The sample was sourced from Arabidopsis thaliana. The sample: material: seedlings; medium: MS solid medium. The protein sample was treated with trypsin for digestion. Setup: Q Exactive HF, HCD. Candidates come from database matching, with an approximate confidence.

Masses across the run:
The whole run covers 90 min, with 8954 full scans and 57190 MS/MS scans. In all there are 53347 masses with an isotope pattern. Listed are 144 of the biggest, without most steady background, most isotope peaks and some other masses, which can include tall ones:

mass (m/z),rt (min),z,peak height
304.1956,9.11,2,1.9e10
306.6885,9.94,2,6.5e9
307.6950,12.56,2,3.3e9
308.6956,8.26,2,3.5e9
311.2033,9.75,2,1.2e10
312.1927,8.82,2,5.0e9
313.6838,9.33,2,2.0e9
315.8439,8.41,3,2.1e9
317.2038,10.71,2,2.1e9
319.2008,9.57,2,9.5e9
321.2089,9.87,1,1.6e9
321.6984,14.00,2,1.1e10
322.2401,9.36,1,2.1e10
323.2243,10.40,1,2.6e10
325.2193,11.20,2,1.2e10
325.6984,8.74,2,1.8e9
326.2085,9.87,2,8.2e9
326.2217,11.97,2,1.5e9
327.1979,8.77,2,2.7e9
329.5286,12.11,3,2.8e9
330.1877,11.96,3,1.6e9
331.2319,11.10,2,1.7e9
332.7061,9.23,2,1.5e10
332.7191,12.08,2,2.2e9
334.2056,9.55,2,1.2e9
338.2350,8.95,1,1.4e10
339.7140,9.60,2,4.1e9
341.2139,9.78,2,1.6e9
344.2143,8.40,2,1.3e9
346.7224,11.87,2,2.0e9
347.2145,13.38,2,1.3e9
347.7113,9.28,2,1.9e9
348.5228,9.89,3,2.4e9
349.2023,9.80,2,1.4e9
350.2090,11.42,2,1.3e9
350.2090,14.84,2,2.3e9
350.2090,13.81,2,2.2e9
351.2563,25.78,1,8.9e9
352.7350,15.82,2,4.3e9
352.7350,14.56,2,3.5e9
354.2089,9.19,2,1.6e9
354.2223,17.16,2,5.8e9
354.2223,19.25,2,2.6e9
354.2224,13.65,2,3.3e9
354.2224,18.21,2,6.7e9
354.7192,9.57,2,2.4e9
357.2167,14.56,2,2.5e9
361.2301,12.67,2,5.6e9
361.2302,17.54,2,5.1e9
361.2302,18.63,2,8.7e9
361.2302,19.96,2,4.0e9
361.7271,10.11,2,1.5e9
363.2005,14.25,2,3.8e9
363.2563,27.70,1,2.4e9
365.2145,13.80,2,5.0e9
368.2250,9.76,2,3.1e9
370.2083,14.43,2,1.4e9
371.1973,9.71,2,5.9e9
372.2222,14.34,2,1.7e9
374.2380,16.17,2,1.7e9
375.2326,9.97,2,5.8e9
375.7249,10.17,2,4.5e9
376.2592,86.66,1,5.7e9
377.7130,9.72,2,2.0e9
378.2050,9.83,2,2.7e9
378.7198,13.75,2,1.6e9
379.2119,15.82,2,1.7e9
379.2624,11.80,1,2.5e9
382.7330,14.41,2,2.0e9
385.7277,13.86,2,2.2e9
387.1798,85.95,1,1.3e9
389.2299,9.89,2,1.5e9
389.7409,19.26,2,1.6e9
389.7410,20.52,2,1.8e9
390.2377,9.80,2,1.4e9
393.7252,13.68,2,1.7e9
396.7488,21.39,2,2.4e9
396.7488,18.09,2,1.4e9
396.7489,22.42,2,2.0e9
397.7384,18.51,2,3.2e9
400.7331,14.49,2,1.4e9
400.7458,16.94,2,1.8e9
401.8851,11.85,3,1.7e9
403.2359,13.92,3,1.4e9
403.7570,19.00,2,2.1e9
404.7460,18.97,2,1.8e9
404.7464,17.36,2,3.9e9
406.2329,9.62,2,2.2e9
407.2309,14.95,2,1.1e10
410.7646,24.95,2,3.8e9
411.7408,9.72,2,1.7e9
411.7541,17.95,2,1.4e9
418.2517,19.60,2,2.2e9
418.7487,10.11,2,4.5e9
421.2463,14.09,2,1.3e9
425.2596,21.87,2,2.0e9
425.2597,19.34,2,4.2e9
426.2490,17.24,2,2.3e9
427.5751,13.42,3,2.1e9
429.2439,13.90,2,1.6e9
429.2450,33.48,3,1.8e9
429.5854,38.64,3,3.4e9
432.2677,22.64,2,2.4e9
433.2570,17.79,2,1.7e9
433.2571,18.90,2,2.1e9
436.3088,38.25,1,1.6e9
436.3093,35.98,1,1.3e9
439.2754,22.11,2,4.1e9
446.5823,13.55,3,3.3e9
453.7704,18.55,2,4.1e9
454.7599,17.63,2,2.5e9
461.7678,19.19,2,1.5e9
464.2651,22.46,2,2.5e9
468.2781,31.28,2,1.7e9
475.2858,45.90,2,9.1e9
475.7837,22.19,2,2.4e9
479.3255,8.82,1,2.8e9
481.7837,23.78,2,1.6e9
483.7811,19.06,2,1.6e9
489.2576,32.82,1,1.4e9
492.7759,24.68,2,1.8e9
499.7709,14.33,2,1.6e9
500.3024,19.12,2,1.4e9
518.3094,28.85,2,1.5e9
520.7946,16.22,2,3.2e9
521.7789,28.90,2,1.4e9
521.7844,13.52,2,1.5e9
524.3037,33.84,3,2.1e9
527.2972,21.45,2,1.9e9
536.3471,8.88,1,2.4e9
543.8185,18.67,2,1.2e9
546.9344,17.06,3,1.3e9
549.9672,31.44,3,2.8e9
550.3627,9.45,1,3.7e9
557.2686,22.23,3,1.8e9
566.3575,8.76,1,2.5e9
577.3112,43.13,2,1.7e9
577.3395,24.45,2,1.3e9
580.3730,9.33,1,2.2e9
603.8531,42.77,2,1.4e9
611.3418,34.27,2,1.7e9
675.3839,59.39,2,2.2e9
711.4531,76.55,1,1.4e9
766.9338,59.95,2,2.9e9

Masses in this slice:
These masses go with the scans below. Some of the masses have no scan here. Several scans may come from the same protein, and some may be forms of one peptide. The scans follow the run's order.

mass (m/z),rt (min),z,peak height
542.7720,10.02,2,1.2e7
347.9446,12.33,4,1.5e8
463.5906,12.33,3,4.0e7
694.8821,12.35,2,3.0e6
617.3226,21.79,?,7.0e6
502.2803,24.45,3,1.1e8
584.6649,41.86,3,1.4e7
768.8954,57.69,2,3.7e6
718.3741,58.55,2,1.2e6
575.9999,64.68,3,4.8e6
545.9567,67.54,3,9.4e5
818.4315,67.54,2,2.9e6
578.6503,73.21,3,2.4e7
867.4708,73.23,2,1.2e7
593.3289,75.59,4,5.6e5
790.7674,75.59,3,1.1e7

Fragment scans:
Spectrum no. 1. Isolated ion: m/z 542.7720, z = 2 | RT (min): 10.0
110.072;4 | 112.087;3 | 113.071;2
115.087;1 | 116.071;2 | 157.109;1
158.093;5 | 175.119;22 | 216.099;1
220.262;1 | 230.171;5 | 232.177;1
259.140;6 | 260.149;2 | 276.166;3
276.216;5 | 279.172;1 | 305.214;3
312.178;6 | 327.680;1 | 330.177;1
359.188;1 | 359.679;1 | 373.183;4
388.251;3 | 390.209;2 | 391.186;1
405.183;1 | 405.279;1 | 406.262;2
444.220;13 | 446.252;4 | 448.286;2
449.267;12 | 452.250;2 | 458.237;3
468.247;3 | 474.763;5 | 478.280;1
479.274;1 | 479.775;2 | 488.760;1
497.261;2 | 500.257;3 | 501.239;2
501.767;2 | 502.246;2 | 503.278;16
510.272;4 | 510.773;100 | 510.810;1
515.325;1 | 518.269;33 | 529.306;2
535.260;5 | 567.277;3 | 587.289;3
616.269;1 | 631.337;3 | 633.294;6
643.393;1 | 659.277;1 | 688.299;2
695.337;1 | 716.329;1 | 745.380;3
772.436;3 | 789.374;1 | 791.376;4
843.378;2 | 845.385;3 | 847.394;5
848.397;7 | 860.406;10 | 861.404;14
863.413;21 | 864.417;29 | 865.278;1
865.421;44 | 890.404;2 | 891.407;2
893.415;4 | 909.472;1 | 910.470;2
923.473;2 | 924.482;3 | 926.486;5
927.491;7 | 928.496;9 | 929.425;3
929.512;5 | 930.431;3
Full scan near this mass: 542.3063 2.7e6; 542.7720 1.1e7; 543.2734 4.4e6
Proposed sequence: [+304.2071]-M[+15.9949]DAGNTR
Assignment confidence: about even, 45%
Ions assigned:
- y1, 175.119
- y2, 276.166
- y3, 390.209
- y5, 518.269
- y6, 633.294
- b1, 452.250
- b2, 567.277
- b4, 695.337
- y1-H2O, 157.109
- y1-NH3, 158.093
- y2-NH3, 259.140
- y3-NH3, 373.183
- y5-H2O, 500.257
- y5-NH3, 501.239
- y6-NH3, 616.269
- b2-CH4SO, 503.278
- b4-CH4SO, 631.337
- b5-CH4SO, 745.380
- b5-H2O, 791.376
- precursor-CH4SO++, 510.773
- immonium R-NH3, 112.087
- intact tag, 305.214

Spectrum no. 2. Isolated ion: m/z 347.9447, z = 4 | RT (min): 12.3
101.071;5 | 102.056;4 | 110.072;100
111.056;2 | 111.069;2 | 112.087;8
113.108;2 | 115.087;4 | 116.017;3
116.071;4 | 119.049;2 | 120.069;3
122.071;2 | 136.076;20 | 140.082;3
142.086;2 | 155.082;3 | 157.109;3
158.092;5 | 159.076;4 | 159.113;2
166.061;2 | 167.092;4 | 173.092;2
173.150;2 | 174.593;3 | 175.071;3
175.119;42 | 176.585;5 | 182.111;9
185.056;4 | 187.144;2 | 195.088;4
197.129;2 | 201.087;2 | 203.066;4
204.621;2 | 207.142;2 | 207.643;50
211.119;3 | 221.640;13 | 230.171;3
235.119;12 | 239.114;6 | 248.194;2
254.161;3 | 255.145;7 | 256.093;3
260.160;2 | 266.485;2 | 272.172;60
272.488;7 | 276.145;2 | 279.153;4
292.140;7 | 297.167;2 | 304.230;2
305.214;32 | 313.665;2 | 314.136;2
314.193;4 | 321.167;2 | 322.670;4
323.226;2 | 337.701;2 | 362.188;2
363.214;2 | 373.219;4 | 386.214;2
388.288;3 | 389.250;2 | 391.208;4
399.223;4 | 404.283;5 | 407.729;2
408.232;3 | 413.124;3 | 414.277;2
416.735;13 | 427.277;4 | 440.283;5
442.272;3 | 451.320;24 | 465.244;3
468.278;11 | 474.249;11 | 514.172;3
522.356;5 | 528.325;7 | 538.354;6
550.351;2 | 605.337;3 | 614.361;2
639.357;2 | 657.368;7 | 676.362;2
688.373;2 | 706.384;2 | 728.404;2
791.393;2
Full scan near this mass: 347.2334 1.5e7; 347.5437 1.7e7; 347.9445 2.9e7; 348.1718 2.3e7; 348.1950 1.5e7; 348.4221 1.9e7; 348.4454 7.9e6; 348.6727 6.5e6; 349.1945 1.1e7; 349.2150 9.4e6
Proposed sequence: [+304.2071]-HDSAETIRR
Assignment confidence: almost certain, 99%
Source protein: ATPase 2, plasma membrane-type (AHA2, P19456) (or a close relative)
Ions assigned:
- y1, 175.119
- y5++, 337.701
- y6++, 373.219
- y7++, 416.735
- y8++, 474.249
- b1, 442.272
- b1++, 221.640
- b2++, 279.153
- b3++, 322.670
- y1-H2O, 157.109
- y1-NH3, 158.092
- y2-NH3, 314.193
- y3-NH3, 427.277
- y4-NH3, 528.325
- y5-NH3, 657.368
- y6-NH3, 728.404
- y7-H2O++, 407.729
- y8-H2O++, 465.244
- b3-H2O++, 313.665
- a1, 414.277
- immonium E, 102.056
- immonium H, 110.072
- immonium R-NH3, 112.087
- intact tag, 305.214

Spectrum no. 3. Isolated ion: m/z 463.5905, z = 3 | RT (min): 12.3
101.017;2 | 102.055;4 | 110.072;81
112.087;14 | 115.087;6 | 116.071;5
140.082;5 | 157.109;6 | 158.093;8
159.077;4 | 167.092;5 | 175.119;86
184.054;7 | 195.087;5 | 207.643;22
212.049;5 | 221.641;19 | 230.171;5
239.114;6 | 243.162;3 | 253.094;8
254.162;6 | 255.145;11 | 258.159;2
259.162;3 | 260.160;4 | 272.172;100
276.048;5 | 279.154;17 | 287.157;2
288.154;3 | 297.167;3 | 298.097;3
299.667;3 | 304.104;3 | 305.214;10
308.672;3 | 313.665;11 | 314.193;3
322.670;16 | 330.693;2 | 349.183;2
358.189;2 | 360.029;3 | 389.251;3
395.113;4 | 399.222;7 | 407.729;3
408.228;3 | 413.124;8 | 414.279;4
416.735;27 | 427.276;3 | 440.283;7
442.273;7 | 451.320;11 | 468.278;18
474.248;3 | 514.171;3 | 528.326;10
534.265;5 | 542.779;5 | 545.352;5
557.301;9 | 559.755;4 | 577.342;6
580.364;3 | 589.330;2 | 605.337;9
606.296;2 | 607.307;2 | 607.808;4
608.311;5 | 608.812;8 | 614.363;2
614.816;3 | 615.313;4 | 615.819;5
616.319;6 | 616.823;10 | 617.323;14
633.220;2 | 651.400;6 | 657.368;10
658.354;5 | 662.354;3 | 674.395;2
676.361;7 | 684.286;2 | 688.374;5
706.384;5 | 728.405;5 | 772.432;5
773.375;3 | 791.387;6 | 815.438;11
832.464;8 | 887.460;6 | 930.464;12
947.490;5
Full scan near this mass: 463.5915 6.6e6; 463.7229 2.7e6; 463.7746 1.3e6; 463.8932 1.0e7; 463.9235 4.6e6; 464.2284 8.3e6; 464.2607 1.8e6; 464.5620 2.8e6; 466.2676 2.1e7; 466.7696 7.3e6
Same neutral mass as scan 2, in a different charge state and at about the same time. The peaks in common include scan 2's b1, b1++, b2++, b3++, y1, y7++ and y8++.
Proposed sequence: [+304.2071]-HDSAETIRR
Assignment confidence: almost certain, 99%
Source protein: ATPase 2, plasma membrane-type (AHA2, P19456) (or a close relative)
Ions assigned:
- y1, 175.119
- y4, 545.352
- y5, 674.395
- y7, 832.464
- y7++, 416.735
- y8, 947.490
- y8++, 474.248
- b1, 442.273
- b1++, 221.641
- b2, 557.301
- b2++, 279.154
- b3++, 322.670
- b4++, 358.189
- y1-H2O, 157.109
- y1-NH3, 158.093
- y2-NH3, 314.193
- y3-NH3, 427.276
- y4-NH3, 528.326
- y5-NH3, 657.368
- y6-NH3, 728.405
- y7-NH3, 815.438
- y7-H2O++, 407.729
- y8-NH3, 930.464
- b3-H2O++, 313.665
- b4-H2O++, 349.183
- a1, 414.279
- internal SA, 159.077
- immonium E, 102.055
- immonium H, 110.072
- immonium R-NH3, 112.087
- intact tag, 305.214

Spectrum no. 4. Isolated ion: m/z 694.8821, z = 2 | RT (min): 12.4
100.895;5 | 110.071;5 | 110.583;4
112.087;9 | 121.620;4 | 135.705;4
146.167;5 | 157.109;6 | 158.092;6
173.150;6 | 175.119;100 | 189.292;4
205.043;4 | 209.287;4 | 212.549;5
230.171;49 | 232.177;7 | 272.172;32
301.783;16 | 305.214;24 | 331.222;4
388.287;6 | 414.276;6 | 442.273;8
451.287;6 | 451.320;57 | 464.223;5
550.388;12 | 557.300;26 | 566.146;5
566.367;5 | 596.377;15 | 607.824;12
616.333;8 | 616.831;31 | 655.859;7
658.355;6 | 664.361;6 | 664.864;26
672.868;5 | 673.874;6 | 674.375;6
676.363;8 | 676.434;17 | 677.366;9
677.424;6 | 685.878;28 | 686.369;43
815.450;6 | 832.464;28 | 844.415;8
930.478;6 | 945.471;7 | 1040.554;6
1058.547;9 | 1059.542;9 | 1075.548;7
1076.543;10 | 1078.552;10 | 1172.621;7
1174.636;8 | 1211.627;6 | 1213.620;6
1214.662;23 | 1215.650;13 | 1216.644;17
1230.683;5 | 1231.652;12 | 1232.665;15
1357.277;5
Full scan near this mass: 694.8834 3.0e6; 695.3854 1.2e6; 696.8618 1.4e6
The same neutral mass as scan 3, at another charge and at about the same time. The peaks in common include that scan's b1, b2, y1 and y7.
Proposed sequence: [+304.2071]-HDSAETIRR
Assignment confidence: almost certain, 98%
Source protein: ATPase 2, plasma membrane-type (AHA2, P19456) (or a close relative)
Ions assigned:
- y1, 175.119
- y2, 331.222
- y7, 832.464
- b1, 442.273
- b2, 557.300
- b5, 844.415
- b6, 945.471
- b7, 1058.547
- b8, 1214.662
- b8++, 607.824
- y1-H2O, 157.109
- y1-NH3, 158.092
- y7-NH3, 815.450
- y8-NH3, 930.478
- b6-H2O++, 464.223
- a1, 414.276
- a3, 616.333
- precursor-H2O++, 685.878
- precursor-NH3++, 686.369
- immonium H, 110.071
- immonium R-NH3, 112.087
- intact tag, 305.214
- b7 iso1, 1059.542

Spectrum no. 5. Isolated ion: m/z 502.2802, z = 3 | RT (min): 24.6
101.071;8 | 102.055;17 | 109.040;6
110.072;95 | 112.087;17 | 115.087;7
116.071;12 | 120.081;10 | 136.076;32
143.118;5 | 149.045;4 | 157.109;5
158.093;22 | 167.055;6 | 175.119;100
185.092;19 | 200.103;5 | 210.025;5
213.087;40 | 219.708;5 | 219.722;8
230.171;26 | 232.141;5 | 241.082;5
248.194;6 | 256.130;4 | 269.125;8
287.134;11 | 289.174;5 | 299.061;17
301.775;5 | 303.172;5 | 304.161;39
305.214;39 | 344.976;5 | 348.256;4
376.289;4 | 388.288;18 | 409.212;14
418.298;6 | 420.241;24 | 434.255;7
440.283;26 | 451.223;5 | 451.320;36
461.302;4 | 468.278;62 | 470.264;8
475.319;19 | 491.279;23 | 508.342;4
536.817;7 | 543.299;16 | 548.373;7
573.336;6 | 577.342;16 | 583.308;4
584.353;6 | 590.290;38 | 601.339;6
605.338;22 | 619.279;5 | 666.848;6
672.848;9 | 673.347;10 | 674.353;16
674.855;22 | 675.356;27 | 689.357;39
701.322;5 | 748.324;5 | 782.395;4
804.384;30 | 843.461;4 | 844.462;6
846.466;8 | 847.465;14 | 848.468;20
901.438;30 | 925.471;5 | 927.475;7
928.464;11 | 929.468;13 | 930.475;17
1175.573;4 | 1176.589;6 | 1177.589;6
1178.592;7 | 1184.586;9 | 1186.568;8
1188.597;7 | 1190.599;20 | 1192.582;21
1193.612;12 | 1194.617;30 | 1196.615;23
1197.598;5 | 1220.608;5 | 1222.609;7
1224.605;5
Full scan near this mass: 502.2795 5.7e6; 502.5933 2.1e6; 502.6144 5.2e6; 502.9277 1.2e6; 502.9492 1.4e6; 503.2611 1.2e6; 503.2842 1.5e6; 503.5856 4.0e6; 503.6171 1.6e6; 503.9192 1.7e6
Proposed sequence: [+304.2071]-DYGK[+304.2071]EER
Assignment confidence: highly likely, 95%
Source protein: ATPase 2, plasma membrane-type (AHA2, P19456) (or a close relative)
Ions assigned:
- y1, 175.119
- y2, 304.161
- y4+++, 289.174
- y6++, 543.299
- b1, 420.241
- b2, 583.308
- b4++, 536.817
- b5++, 601.339
- y1-H2O, 157.109
- y1-NH3, 158.093
- y2-NH3, 287.134
- immonium E, 102.055
- immonium R-NH3, 112.087
- immonium Y, 136.076
- intact tag, 305.214
Probable second peptide in the scan: [+304.2071]-YHPDVSAQER, 3+, precursor 502.60. Ions: y5 590.290, b2 605.338, y6 689.357, y7 804.384, y8 901.438

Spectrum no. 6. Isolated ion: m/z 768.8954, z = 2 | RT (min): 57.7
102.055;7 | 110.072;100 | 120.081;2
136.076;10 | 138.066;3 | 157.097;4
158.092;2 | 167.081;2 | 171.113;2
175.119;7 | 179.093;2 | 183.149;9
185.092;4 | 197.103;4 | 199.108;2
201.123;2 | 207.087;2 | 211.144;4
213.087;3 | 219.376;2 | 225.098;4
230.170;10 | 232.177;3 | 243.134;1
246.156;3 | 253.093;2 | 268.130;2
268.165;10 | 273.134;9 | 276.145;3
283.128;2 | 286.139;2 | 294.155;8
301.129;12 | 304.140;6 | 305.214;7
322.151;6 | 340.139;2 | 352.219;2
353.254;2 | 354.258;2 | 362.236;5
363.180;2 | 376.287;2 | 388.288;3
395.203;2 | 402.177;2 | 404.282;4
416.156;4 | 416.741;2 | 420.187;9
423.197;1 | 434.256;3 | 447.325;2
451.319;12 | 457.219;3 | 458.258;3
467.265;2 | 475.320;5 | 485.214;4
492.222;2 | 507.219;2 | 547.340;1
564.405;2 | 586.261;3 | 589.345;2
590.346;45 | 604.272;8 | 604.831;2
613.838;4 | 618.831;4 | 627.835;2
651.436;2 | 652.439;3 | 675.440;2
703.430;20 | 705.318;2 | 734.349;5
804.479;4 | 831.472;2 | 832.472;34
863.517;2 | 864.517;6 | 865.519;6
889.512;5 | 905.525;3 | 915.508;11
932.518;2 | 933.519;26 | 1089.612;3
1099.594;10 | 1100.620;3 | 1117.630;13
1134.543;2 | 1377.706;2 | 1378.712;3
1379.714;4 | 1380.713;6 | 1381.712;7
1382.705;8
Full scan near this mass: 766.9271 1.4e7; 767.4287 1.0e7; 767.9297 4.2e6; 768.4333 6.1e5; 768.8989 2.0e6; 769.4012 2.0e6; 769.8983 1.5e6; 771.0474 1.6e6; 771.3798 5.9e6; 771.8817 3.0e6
Proposed sequence: [+304.2071]-GLDIETPSHYT
Assignment confidence: almost certain, 99%
Source protein: ATPase 2, plasma membrane-type (AHA2, P19456)
Ions assigned:
- y2, 283.128
- y3, 420.187
- y4, 507.219
- y5, 604.272
- y6, 705.318
- b1, 362.236
- b2, 475.320
- b3, 590.346
- b4, 703.430
- b5, 832.472
- b6, 933.519
- b9++, 627.835
- y1-H2O, 102.055
- y3-H2O, 402.177
- y5-H2O, 586.261
- b6-H2O, 915.508
- b8-H2O, 1099.594
- b9-H2O++, 618.831
- a2, 447.325
- a5, 804.479
- a6, 905.525
- internal PS-CO, 157.097
- internal PS-H2O, 167.081
- internal TP-CO, 171.113
- internal PS, 185.092
- internal SH-CO, 197.103
- internal TP, 199.108
- internal SH-H2O, 207.087
- internal SH, 225.098
- internal IE, 243.134
- internal TPS-H2O, 268.130
- internal HY-CO, 273.134
- internal TPS, 286.139
- internal HY, 301.129
- internal PSH-H2O, 304.140
- internal PSH, 322.151
- internal TPSH, 423.197
- internal PSHY, 485.214
- immonium H, 110.072
- immonium Y, 136.076
- intact tag, 305.214

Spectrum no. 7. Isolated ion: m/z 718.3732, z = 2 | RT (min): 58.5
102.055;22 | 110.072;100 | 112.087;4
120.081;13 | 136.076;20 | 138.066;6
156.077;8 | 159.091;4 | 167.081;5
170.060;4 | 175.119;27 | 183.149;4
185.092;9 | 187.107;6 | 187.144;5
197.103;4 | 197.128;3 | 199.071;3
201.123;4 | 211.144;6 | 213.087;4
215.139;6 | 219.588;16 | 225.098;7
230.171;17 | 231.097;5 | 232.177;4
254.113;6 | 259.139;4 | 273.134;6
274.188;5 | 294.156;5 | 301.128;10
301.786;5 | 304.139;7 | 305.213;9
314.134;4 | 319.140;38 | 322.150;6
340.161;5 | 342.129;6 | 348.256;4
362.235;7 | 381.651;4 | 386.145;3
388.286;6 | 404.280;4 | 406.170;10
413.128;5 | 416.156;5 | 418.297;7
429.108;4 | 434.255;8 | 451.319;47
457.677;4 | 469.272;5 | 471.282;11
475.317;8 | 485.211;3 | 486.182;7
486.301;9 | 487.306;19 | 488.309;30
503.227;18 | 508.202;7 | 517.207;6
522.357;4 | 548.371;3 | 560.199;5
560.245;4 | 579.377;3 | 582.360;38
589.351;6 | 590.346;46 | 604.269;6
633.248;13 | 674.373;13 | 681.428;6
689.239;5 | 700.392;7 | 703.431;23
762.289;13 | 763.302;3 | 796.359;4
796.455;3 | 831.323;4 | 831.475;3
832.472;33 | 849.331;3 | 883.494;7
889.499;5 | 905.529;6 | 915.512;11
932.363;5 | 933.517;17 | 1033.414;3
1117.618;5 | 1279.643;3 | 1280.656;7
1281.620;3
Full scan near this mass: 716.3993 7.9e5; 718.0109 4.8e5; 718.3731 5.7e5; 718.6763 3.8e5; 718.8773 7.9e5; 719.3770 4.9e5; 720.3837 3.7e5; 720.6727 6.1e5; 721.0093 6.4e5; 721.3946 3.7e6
Relative to scan 6, this peptide measures about 101.04 Da lighter. Recurring here: that scan's b1, b2, b3, b4, b5 and b6. Moved by the same mass: that scan's y3 to 319.140 (y2 here), y4 to 406.170 (y3 here), y5 to 503.227 (y4 here), y6 to 604.269 (y5 here).
Proposed sequence: [+304.2071]-GLDIETPSHY
Assignment confidence: almost certain, 99%
Source protein: ATPase 2, plasma membrane-type (AHA2, P19456)
Ions assigned:
- y2, 319.140
- y3, 406.170
- y4, 503.227
- y5, 604.269
- b1, 362.235
- b2, 475.317
- b3, 590.346
- b4, 703.431
- b5, 832.472
- b6, 933.517
- b8, 1117.618
- y2-H2O, 301.128
- y4-H2O, 485.211
- b6-H2O, 915.512
- a6, 905.529
- internal PSH-H2O, 304.139
- internal PSH, 322.150
- immonium E, 102.055
- immonium H, 110.072
- immonium Y, 136.076
- intact tag, 305.213

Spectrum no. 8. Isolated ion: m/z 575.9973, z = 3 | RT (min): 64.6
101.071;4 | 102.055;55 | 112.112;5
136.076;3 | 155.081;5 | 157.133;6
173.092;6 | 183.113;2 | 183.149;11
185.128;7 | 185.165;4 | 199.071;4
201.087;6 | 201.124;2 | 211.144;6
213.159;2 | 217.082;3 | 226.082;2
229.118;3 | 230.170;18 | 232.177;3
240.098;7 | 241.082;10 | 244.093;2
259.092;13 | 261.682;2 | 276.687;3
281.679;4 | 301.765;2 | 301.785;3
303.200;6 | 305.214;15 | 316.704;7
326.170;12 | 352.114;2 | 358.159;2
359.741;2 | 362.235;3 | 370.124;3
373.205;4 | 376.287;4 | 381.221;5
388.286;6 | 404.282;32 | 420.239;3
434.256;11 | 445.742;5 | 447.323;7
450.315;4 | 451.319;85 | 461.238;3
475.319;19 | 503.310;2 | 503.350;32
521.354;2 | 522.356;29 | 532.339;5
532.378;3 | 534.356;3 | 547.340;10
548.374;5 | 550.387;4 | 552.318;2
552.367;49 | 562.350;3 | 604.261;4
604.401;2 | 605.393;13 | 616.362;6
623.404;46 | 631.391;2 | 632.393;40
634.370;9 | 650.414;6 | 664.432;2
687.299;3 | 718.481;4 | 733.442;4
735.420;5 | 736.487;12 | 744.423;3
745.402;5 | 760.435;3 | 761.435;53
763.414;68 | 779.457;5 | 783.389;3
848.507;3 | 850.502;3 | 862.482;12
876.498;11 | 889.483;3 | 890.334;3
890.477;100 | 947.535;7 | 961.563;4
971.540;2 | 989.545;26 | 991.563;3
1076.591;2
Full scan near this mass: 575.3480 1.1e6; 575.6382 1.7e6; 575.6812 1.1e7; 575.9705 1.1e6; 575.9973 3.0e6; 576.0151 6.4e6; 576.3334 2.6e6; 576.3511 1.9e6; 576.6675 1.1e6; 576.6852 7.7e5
Proposed sequence: [+304.2071]-ELSEIAEQAK[+304.2071]
Assignment confidence: highly likely, 90%
Source protein: ATPase 2, plasma membrane-type (AHA2, P19456) (or a close relative)
Ions assigned:
- y1, 451.319
- y2, 522.356
- y2++, 261.682
- y3, 650.414
- y4, 779.457
- y5, 850.502
- b1, 434.256
- b2, 547.340
- b3, 634.370
- b4, 763.414
- b5, 876.498
- b6, 947.535
- b3-H2O, 616.362
- b4-H2O, 745.402
- a4, 735.420
- a5, 848.507
- immonium Q, 101.071
- immonium E, 102.055
- intact tag, 305.214
Probable second peptide in the scan: [+304.2071]-VVEEEVIATK[+304.2071], 3+, precursor 575.68. Ions: b2 503.350, y2 552.367, y3 623.404, b3 632.393, y4 736.487, b4 761.435, b5 890.477, b6 989.545

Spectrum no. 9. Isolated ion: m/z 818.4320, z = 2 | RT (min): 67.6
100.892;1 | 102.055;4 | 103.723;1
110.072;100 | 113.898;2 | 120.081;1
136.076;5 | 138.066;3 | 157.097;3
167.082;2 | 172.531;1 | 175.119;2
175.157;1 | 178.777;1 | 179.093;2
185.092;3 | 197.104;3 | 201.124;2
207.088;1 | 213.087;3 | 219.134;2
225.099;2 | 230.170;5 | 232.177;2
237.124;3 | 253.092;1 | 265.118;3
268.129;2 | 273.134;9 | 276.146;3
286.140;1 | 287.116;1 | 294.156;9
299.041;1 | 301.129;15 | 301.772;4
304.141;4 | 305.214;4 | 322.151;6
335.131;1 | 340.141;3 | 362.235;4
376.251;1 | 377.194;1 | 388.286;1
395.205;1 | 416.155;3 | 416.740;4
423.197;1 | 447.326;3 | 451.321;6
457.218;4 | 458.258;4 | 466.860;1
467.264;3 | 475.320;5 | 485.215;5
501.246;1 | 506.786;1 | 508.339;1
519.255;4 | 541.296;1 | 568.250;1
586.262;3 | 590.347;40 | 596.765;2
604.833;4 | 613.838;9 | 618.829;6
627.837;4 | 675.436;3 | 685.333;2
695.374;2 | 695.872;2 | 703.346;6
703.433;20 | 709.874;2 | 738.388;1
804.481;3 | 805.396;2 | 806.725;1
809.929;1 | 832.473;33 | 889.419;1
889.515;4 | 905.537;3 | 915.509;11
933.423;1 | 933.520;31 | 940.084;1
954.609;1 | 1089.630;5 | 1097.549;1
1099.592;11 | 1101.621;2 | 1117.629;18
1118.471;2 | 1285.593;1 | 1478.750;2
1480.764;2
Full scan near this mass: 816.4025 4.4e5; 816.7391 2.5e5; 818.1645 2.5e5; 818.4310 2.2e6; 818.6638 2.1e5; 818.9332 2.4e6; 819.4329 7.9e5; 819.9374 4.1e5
Against scan 6, the neutral mass is about 99.07 Da heavier. The peaks in common include scan 6's b1, b2, b3, b4, b5, b6 and b9++. Shifted by that mass: that scan's y3 to 519.255 (y4 here), y5 to 703.346 (y6 here).
Proposed sequence: [+304.2071]-GLDIETPSHYTV
Assignment confidence: almost certain, 99%
Source protein: ATPase 2, plasma membrane-type (AHA2, P19456)
Ions assigned:
- y2, 219.134
- y4, 519.255
- y6, 703.346
- y8, 933.423
- b1, 362.235
- b2, 475.320
- b3, 590.347
- b4, 703.433
- b5, 832.473
- b6, 933.520
- b9++, 627.837
- y2-H2O, 201.124
- y4-H2O, 501.246
- y6-H2O, 685.333
- b6-H2O, 915.509
- b8-H2O, 1099.592
- b9-H2O++, 618.829
- a2, 447.326
- a4, 675.436
- a5, 804.481
- internal PS-CO, 157.097
- internal PS-H2O, 167.082
- internal PS, 185.092
- internal SH-CO, 197.104
- internal SH-H2O, 207.088
- internal SH, 225.099
- internal YT-CO, 237.124
- internal YT, 265.118
- internal TPS-H2O, 268.129
- internal HY-CO, 273.134
- internal TPS, 286.140
- internal HY, 301.129
- internal PSH-H2O, 304.141
- internal PSH, 322.151
- internal TPSH, 423.197
- internal PSHY, 485.215
- internal PSHYT, 586.262
- immonium E, 102.055
- immonium H, 110.072
- immonium Y, 136.076
- intact tag, 305.214

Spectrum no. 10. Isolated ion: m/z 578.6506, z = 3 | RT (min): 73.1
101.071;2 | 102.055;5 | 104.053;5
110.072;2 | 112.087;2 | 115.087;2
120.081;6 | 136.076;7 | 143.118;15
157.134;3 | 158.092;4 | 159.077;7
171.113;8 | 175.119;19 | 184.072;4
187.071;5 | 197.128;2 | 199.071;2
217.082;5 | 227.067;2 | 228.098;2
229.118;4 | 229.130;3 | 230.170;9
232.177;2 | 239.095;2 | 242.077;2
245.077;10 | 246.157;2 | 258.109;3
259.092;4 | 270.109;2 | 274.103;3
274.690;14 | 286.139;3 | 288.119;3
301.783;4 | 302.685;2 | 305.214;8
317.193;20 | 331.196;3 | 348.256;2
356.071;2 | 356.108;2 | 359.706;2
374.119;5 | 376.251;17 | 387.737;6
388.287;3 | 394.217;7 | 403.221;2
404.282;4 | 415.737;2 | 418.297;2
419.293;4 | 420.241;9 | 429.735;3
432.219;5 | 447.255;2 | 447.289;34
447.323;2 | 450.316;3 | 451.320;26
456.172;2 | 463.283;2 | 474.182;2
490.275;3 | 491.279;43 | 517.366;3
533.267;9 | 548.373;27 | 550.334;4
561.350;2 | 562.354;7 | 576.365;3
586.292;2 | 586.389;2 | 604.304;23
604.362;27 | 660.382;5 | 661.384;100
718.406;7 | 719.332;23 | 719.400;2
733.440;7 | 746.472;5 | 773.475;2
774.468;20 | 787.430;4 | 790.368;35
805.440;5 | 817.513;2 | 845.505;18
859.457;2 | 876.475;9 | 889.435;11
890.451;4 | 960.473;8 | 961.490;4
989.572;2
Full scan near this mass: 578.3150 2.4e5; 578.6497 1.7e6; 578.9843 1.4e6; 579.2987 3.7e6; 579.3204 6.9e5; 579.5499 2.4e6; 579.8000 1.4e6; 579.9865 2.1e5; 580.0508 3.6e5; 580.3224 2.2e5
Proposed sequence: [+304.2071]-ADIGIAVADATDAAR
Assignment confidence: almost certain, 99%
Source protein: ATPase 2, plasma membrane-type (AHA2, P19456) (or a close relative)
Ions assigned:
- y1, 175.119
- y2, 246.157
- y3, 317.193
- y4, 432.219
- y5, 533.267
- y6, 604.304
- y7, 719.332
- y8, 790.368
- y9, 889.435
- y10, 960.473
- b1, 376.251
- b2, 491.279
- b3, 604.362
- b4, 661.384
- b5, 774.468
- b6, 845.505
- y1-NH3, 158.092
- y2-NH3, 229.130
- y6-H2O, 586.292
- a1, 348.256
- a2, 463.283
- a3, 576.365
- a5, 746.472
- a6, 817.513
- internal IG-CO, 143.118
- internal AD-CO, 159.077
- internal IG, 171.113
- internal AD, 187.071
- internal TD-H2O, 199.071
- internal TD, 217.082
- internal DI, 229.118
- internal ADA, 258.109
- internal DAT-H2O, 270.109
- internal DIG, 286.139
- internal DAT, 288.119
- immonium R-NH3, 112.087
- intact tag, 305.214

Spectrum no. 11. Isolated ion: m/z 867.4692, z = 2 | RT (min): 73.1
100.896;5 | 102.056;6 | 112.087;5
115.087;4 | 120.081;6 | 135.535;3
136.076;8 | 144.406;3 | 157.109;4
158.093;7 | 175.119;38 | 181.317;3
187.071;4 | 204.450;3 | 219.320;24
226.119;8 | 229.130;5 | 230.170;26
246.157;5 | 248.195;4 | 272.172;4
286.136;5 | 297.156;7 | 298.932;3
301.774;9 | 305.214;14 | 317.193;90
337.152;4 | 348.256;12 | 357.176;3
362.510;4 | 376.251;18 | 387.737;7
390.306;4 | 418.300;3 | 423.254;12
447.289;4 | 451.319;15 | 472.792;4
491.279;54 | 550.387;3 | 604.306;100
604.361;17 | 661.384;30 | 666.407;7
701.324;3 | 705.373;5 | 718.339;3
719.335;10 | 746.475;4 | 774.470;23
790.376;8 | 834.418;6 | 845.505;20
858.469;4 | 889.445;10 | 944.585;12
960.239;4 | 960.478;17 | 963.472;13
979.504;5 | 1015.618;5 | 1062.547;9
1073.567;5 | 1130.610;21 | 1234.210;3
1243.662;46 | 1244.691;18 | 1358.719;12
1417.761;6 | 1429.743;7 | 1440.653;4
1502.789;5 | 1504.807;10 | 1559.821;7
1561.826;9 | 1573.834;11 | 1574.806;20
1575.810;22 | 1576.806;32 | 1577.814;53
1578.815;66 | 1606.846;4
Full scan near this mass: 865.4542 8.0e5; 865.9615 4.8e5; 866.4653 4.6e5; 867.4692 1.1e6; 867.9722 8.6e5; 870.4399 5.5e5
Same neutral mass as scan 10, in a different charge state and at about the same time. Recurring here: scan 10's y1, y2, y3, y6, y7, y8, y9 and y10.
Proposed sequence: [+304.2071]-ADIGIAVADATDAAR
Assignment confidence: almost certain, 99%
Source protein: ATPase 2, plasma membrane-type (AHA2, P19456) (or a close relative)
Ions assigned:
- y1, 175.119
- y2, 246.157
- y3, 317.193
- y6, 604.306
- y7, 719.335
- y8, 790.376
- y9, 889.445
- y10, 960.478
- y11, 1073.567
- y13, 1243.662
- b1, 376.251
- b2, 491.279
- b3, 604.361
- b4, 661.384
- b5, 774.470
- b6, 845.505
- b7, 944.585
- b8, 1015.618
- b12, 1417.761
- b14, 1559.821
- y1-H2O, 157.109
- y1-NH3, 158.093
- y2-NH3, 229.130
- y7-H2O, 701.324
- a1, 348.256
- a5, 746.475
- precursor-H2O++, 858.469
- internal AD, 187.071
- internal AVAD, 357.176
- immonium R-NH3, 112.087
- intact tag, 305.214

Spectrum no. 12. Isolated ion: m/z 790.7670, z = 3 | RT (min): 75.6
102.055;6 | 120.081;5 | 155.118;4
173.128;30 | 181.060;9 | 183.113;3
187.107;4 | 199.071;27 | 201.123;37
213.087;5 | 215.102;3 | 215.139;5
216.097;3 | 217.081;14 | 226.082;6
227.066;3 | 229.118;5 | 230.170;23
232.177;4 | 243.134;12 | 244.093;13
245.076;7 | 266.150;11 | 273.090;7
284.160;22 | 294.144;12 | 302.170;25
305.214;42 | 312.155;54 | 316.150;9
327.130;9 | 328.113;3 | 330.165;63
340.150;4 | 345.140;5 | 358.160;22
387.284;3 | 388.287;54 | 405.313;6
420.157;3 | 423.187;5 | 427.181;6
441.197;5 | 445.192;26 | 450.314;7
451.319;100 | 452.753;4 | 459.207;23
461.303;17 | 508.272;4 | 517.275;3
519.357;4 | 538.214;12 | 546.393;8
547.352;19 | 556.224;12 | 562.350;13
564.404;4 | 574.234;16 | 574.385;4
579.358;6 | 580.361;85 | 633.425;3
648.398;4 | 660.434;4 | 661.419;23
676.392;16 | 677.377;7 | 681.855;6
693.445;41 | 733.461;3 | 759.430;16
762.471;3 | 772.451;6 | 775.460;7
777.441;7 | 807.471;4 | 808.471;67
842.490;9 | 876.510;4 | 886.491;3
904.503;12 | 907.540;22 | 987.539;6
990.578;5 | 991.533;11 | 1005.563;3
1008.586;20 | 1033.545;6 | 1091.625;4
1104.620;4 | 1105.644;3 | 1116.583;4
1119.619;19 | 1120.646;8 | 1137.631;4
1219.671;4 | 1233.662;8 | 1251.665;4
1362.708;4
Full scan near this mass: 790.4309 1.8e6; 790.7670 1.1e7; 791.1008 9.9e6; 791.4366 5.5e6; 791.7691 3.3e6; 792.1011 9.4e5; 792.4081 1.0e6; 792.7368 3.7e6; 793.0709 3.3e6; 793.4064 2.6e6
Proposed sequence: [+42.0106]-SSLEDIK[+304.2071]NETVDLEK[+304.2071]
Assignment confidence: almost certain, 99%
Source protein: ATPase 2, plasma membrane-type (AHA2, P19456)
Ions assigned:
- y1, 451.319
- y2, 580.361
- y3, 693.445
- y4, 808.471
- y5, 907.540
- y6, 1008.586
- y7, 1137.631
- y8, 1251.665
- y9++, 842.490
- b2, 217.081
- b3, 330.165
- b4, 459.207
- b5, 574.234
- b7, 1119.619
- b8, 1233.662
- b9, 1362.708
- b9++, 681.855
- y2-H2O, 562.350
- y6-H2O, 990.578
- b2-H2O, 199.071
- b3-H2O, 312.155
- b4-H2O, 441.197
- b5-H2O, 556.224
- a1, 102.055
- a3, 302.170
- a7, 1091.625
- internal SL-CO, 173.128
- internal SL-H2O, 183.113
- internal VD-CO, 187.107
- internal SL, 201.123
- internal VD, 215.102
- internal LE-CO, 215.139
- internal NE-CO, 216.097
- internal NE-H2O, 226.082
- internal ED-H2O, 227.066
- internal DI, 229.118
- internal LE, 243.134
- internal NE, 244.093
- internal ED, 245.076
- internal TVD, 316.150
- internal NET-H2O, 327.130
- internal LED-H2O, 340.150
- internal NET, 345.140
- internal LED, 358.160
- internal SLED, 445.192
- internal K[+304.2071]N-CO, 519.357
- internal IK[+304.2071], 546.393
- internal K[+304.2071]N, 547.352
- internal IK[+304.2071]N, 660.434
- internal DIK[+304.2071], 661.419
- internal K[+304.2071]NE, 676.392
- internal DIK[+304.2071]N, 775.460
- internal K[+304.2071]NET, 777.441
- intact tag, 305.214

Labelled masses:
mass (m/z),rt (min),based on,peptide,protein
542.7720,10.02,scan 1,[+304.2071]-M[+15.9949]DAGNTR (only a guess),-
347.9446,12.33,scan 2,[+304.2071]-HDSAETIRR,AHA2 (or a close relative)
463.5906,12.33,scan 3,[+304.2071]-HDSAETIRR,AHA2 (or a close relative)
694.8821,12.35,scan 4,[+304.2071]-HDSAETIRR,AHA2 (or a close relative)
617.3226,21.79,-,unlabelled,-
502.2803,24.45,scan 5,[+304.2071]-DYGK[+304.2071]EER,AHA2 (or a close relative)
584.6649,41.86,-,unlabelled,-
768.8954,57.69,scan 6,[+304.2071]-GLDIETPSHYT,AHA2
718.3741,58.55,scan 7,[+304.2071]-GLDIETPSHY,AHA2
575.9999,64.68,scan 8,[+304.2071]-ELSEIAEQAK[+304.2071],AHA2 (or a close relative)
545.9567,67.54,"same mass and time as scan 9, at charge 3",[+304.2071]-GLDIETPSHYTV,AHA2
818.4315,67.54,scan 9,[+304.2071]-GLDIETPSHYTV,AHA2
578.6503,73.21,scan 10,[+304.2071]-ADIGIAVADATDAAR,AHA2 (or a close relative)
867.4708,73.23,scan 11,[+304.2071]-ADIGIAVADATDAAR,AHA2 (or a close relative)
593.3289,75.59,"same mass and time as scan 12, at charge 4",[+42.0106]-SSLEDIK[+304.2071]NETVDLEK[+304.2071],AHA2
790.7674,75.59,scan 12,[+42.0106]-SSLEDIK[+304.2071]NETVDLEK[+304.2071],AHA2

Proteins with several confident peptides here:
- Scans 2, 3, 4, 5, 6, 7, 8, 9, 10, 11 and 12: 8 peptides of ATPase 2, plasma membrane-type (AHA2, P19456). These scans cover residues 2-16, 491-499, 599-613, 865-871, 902-911 and 937-948 of its 948 residues. 4 of the peptides could also come from a close relative.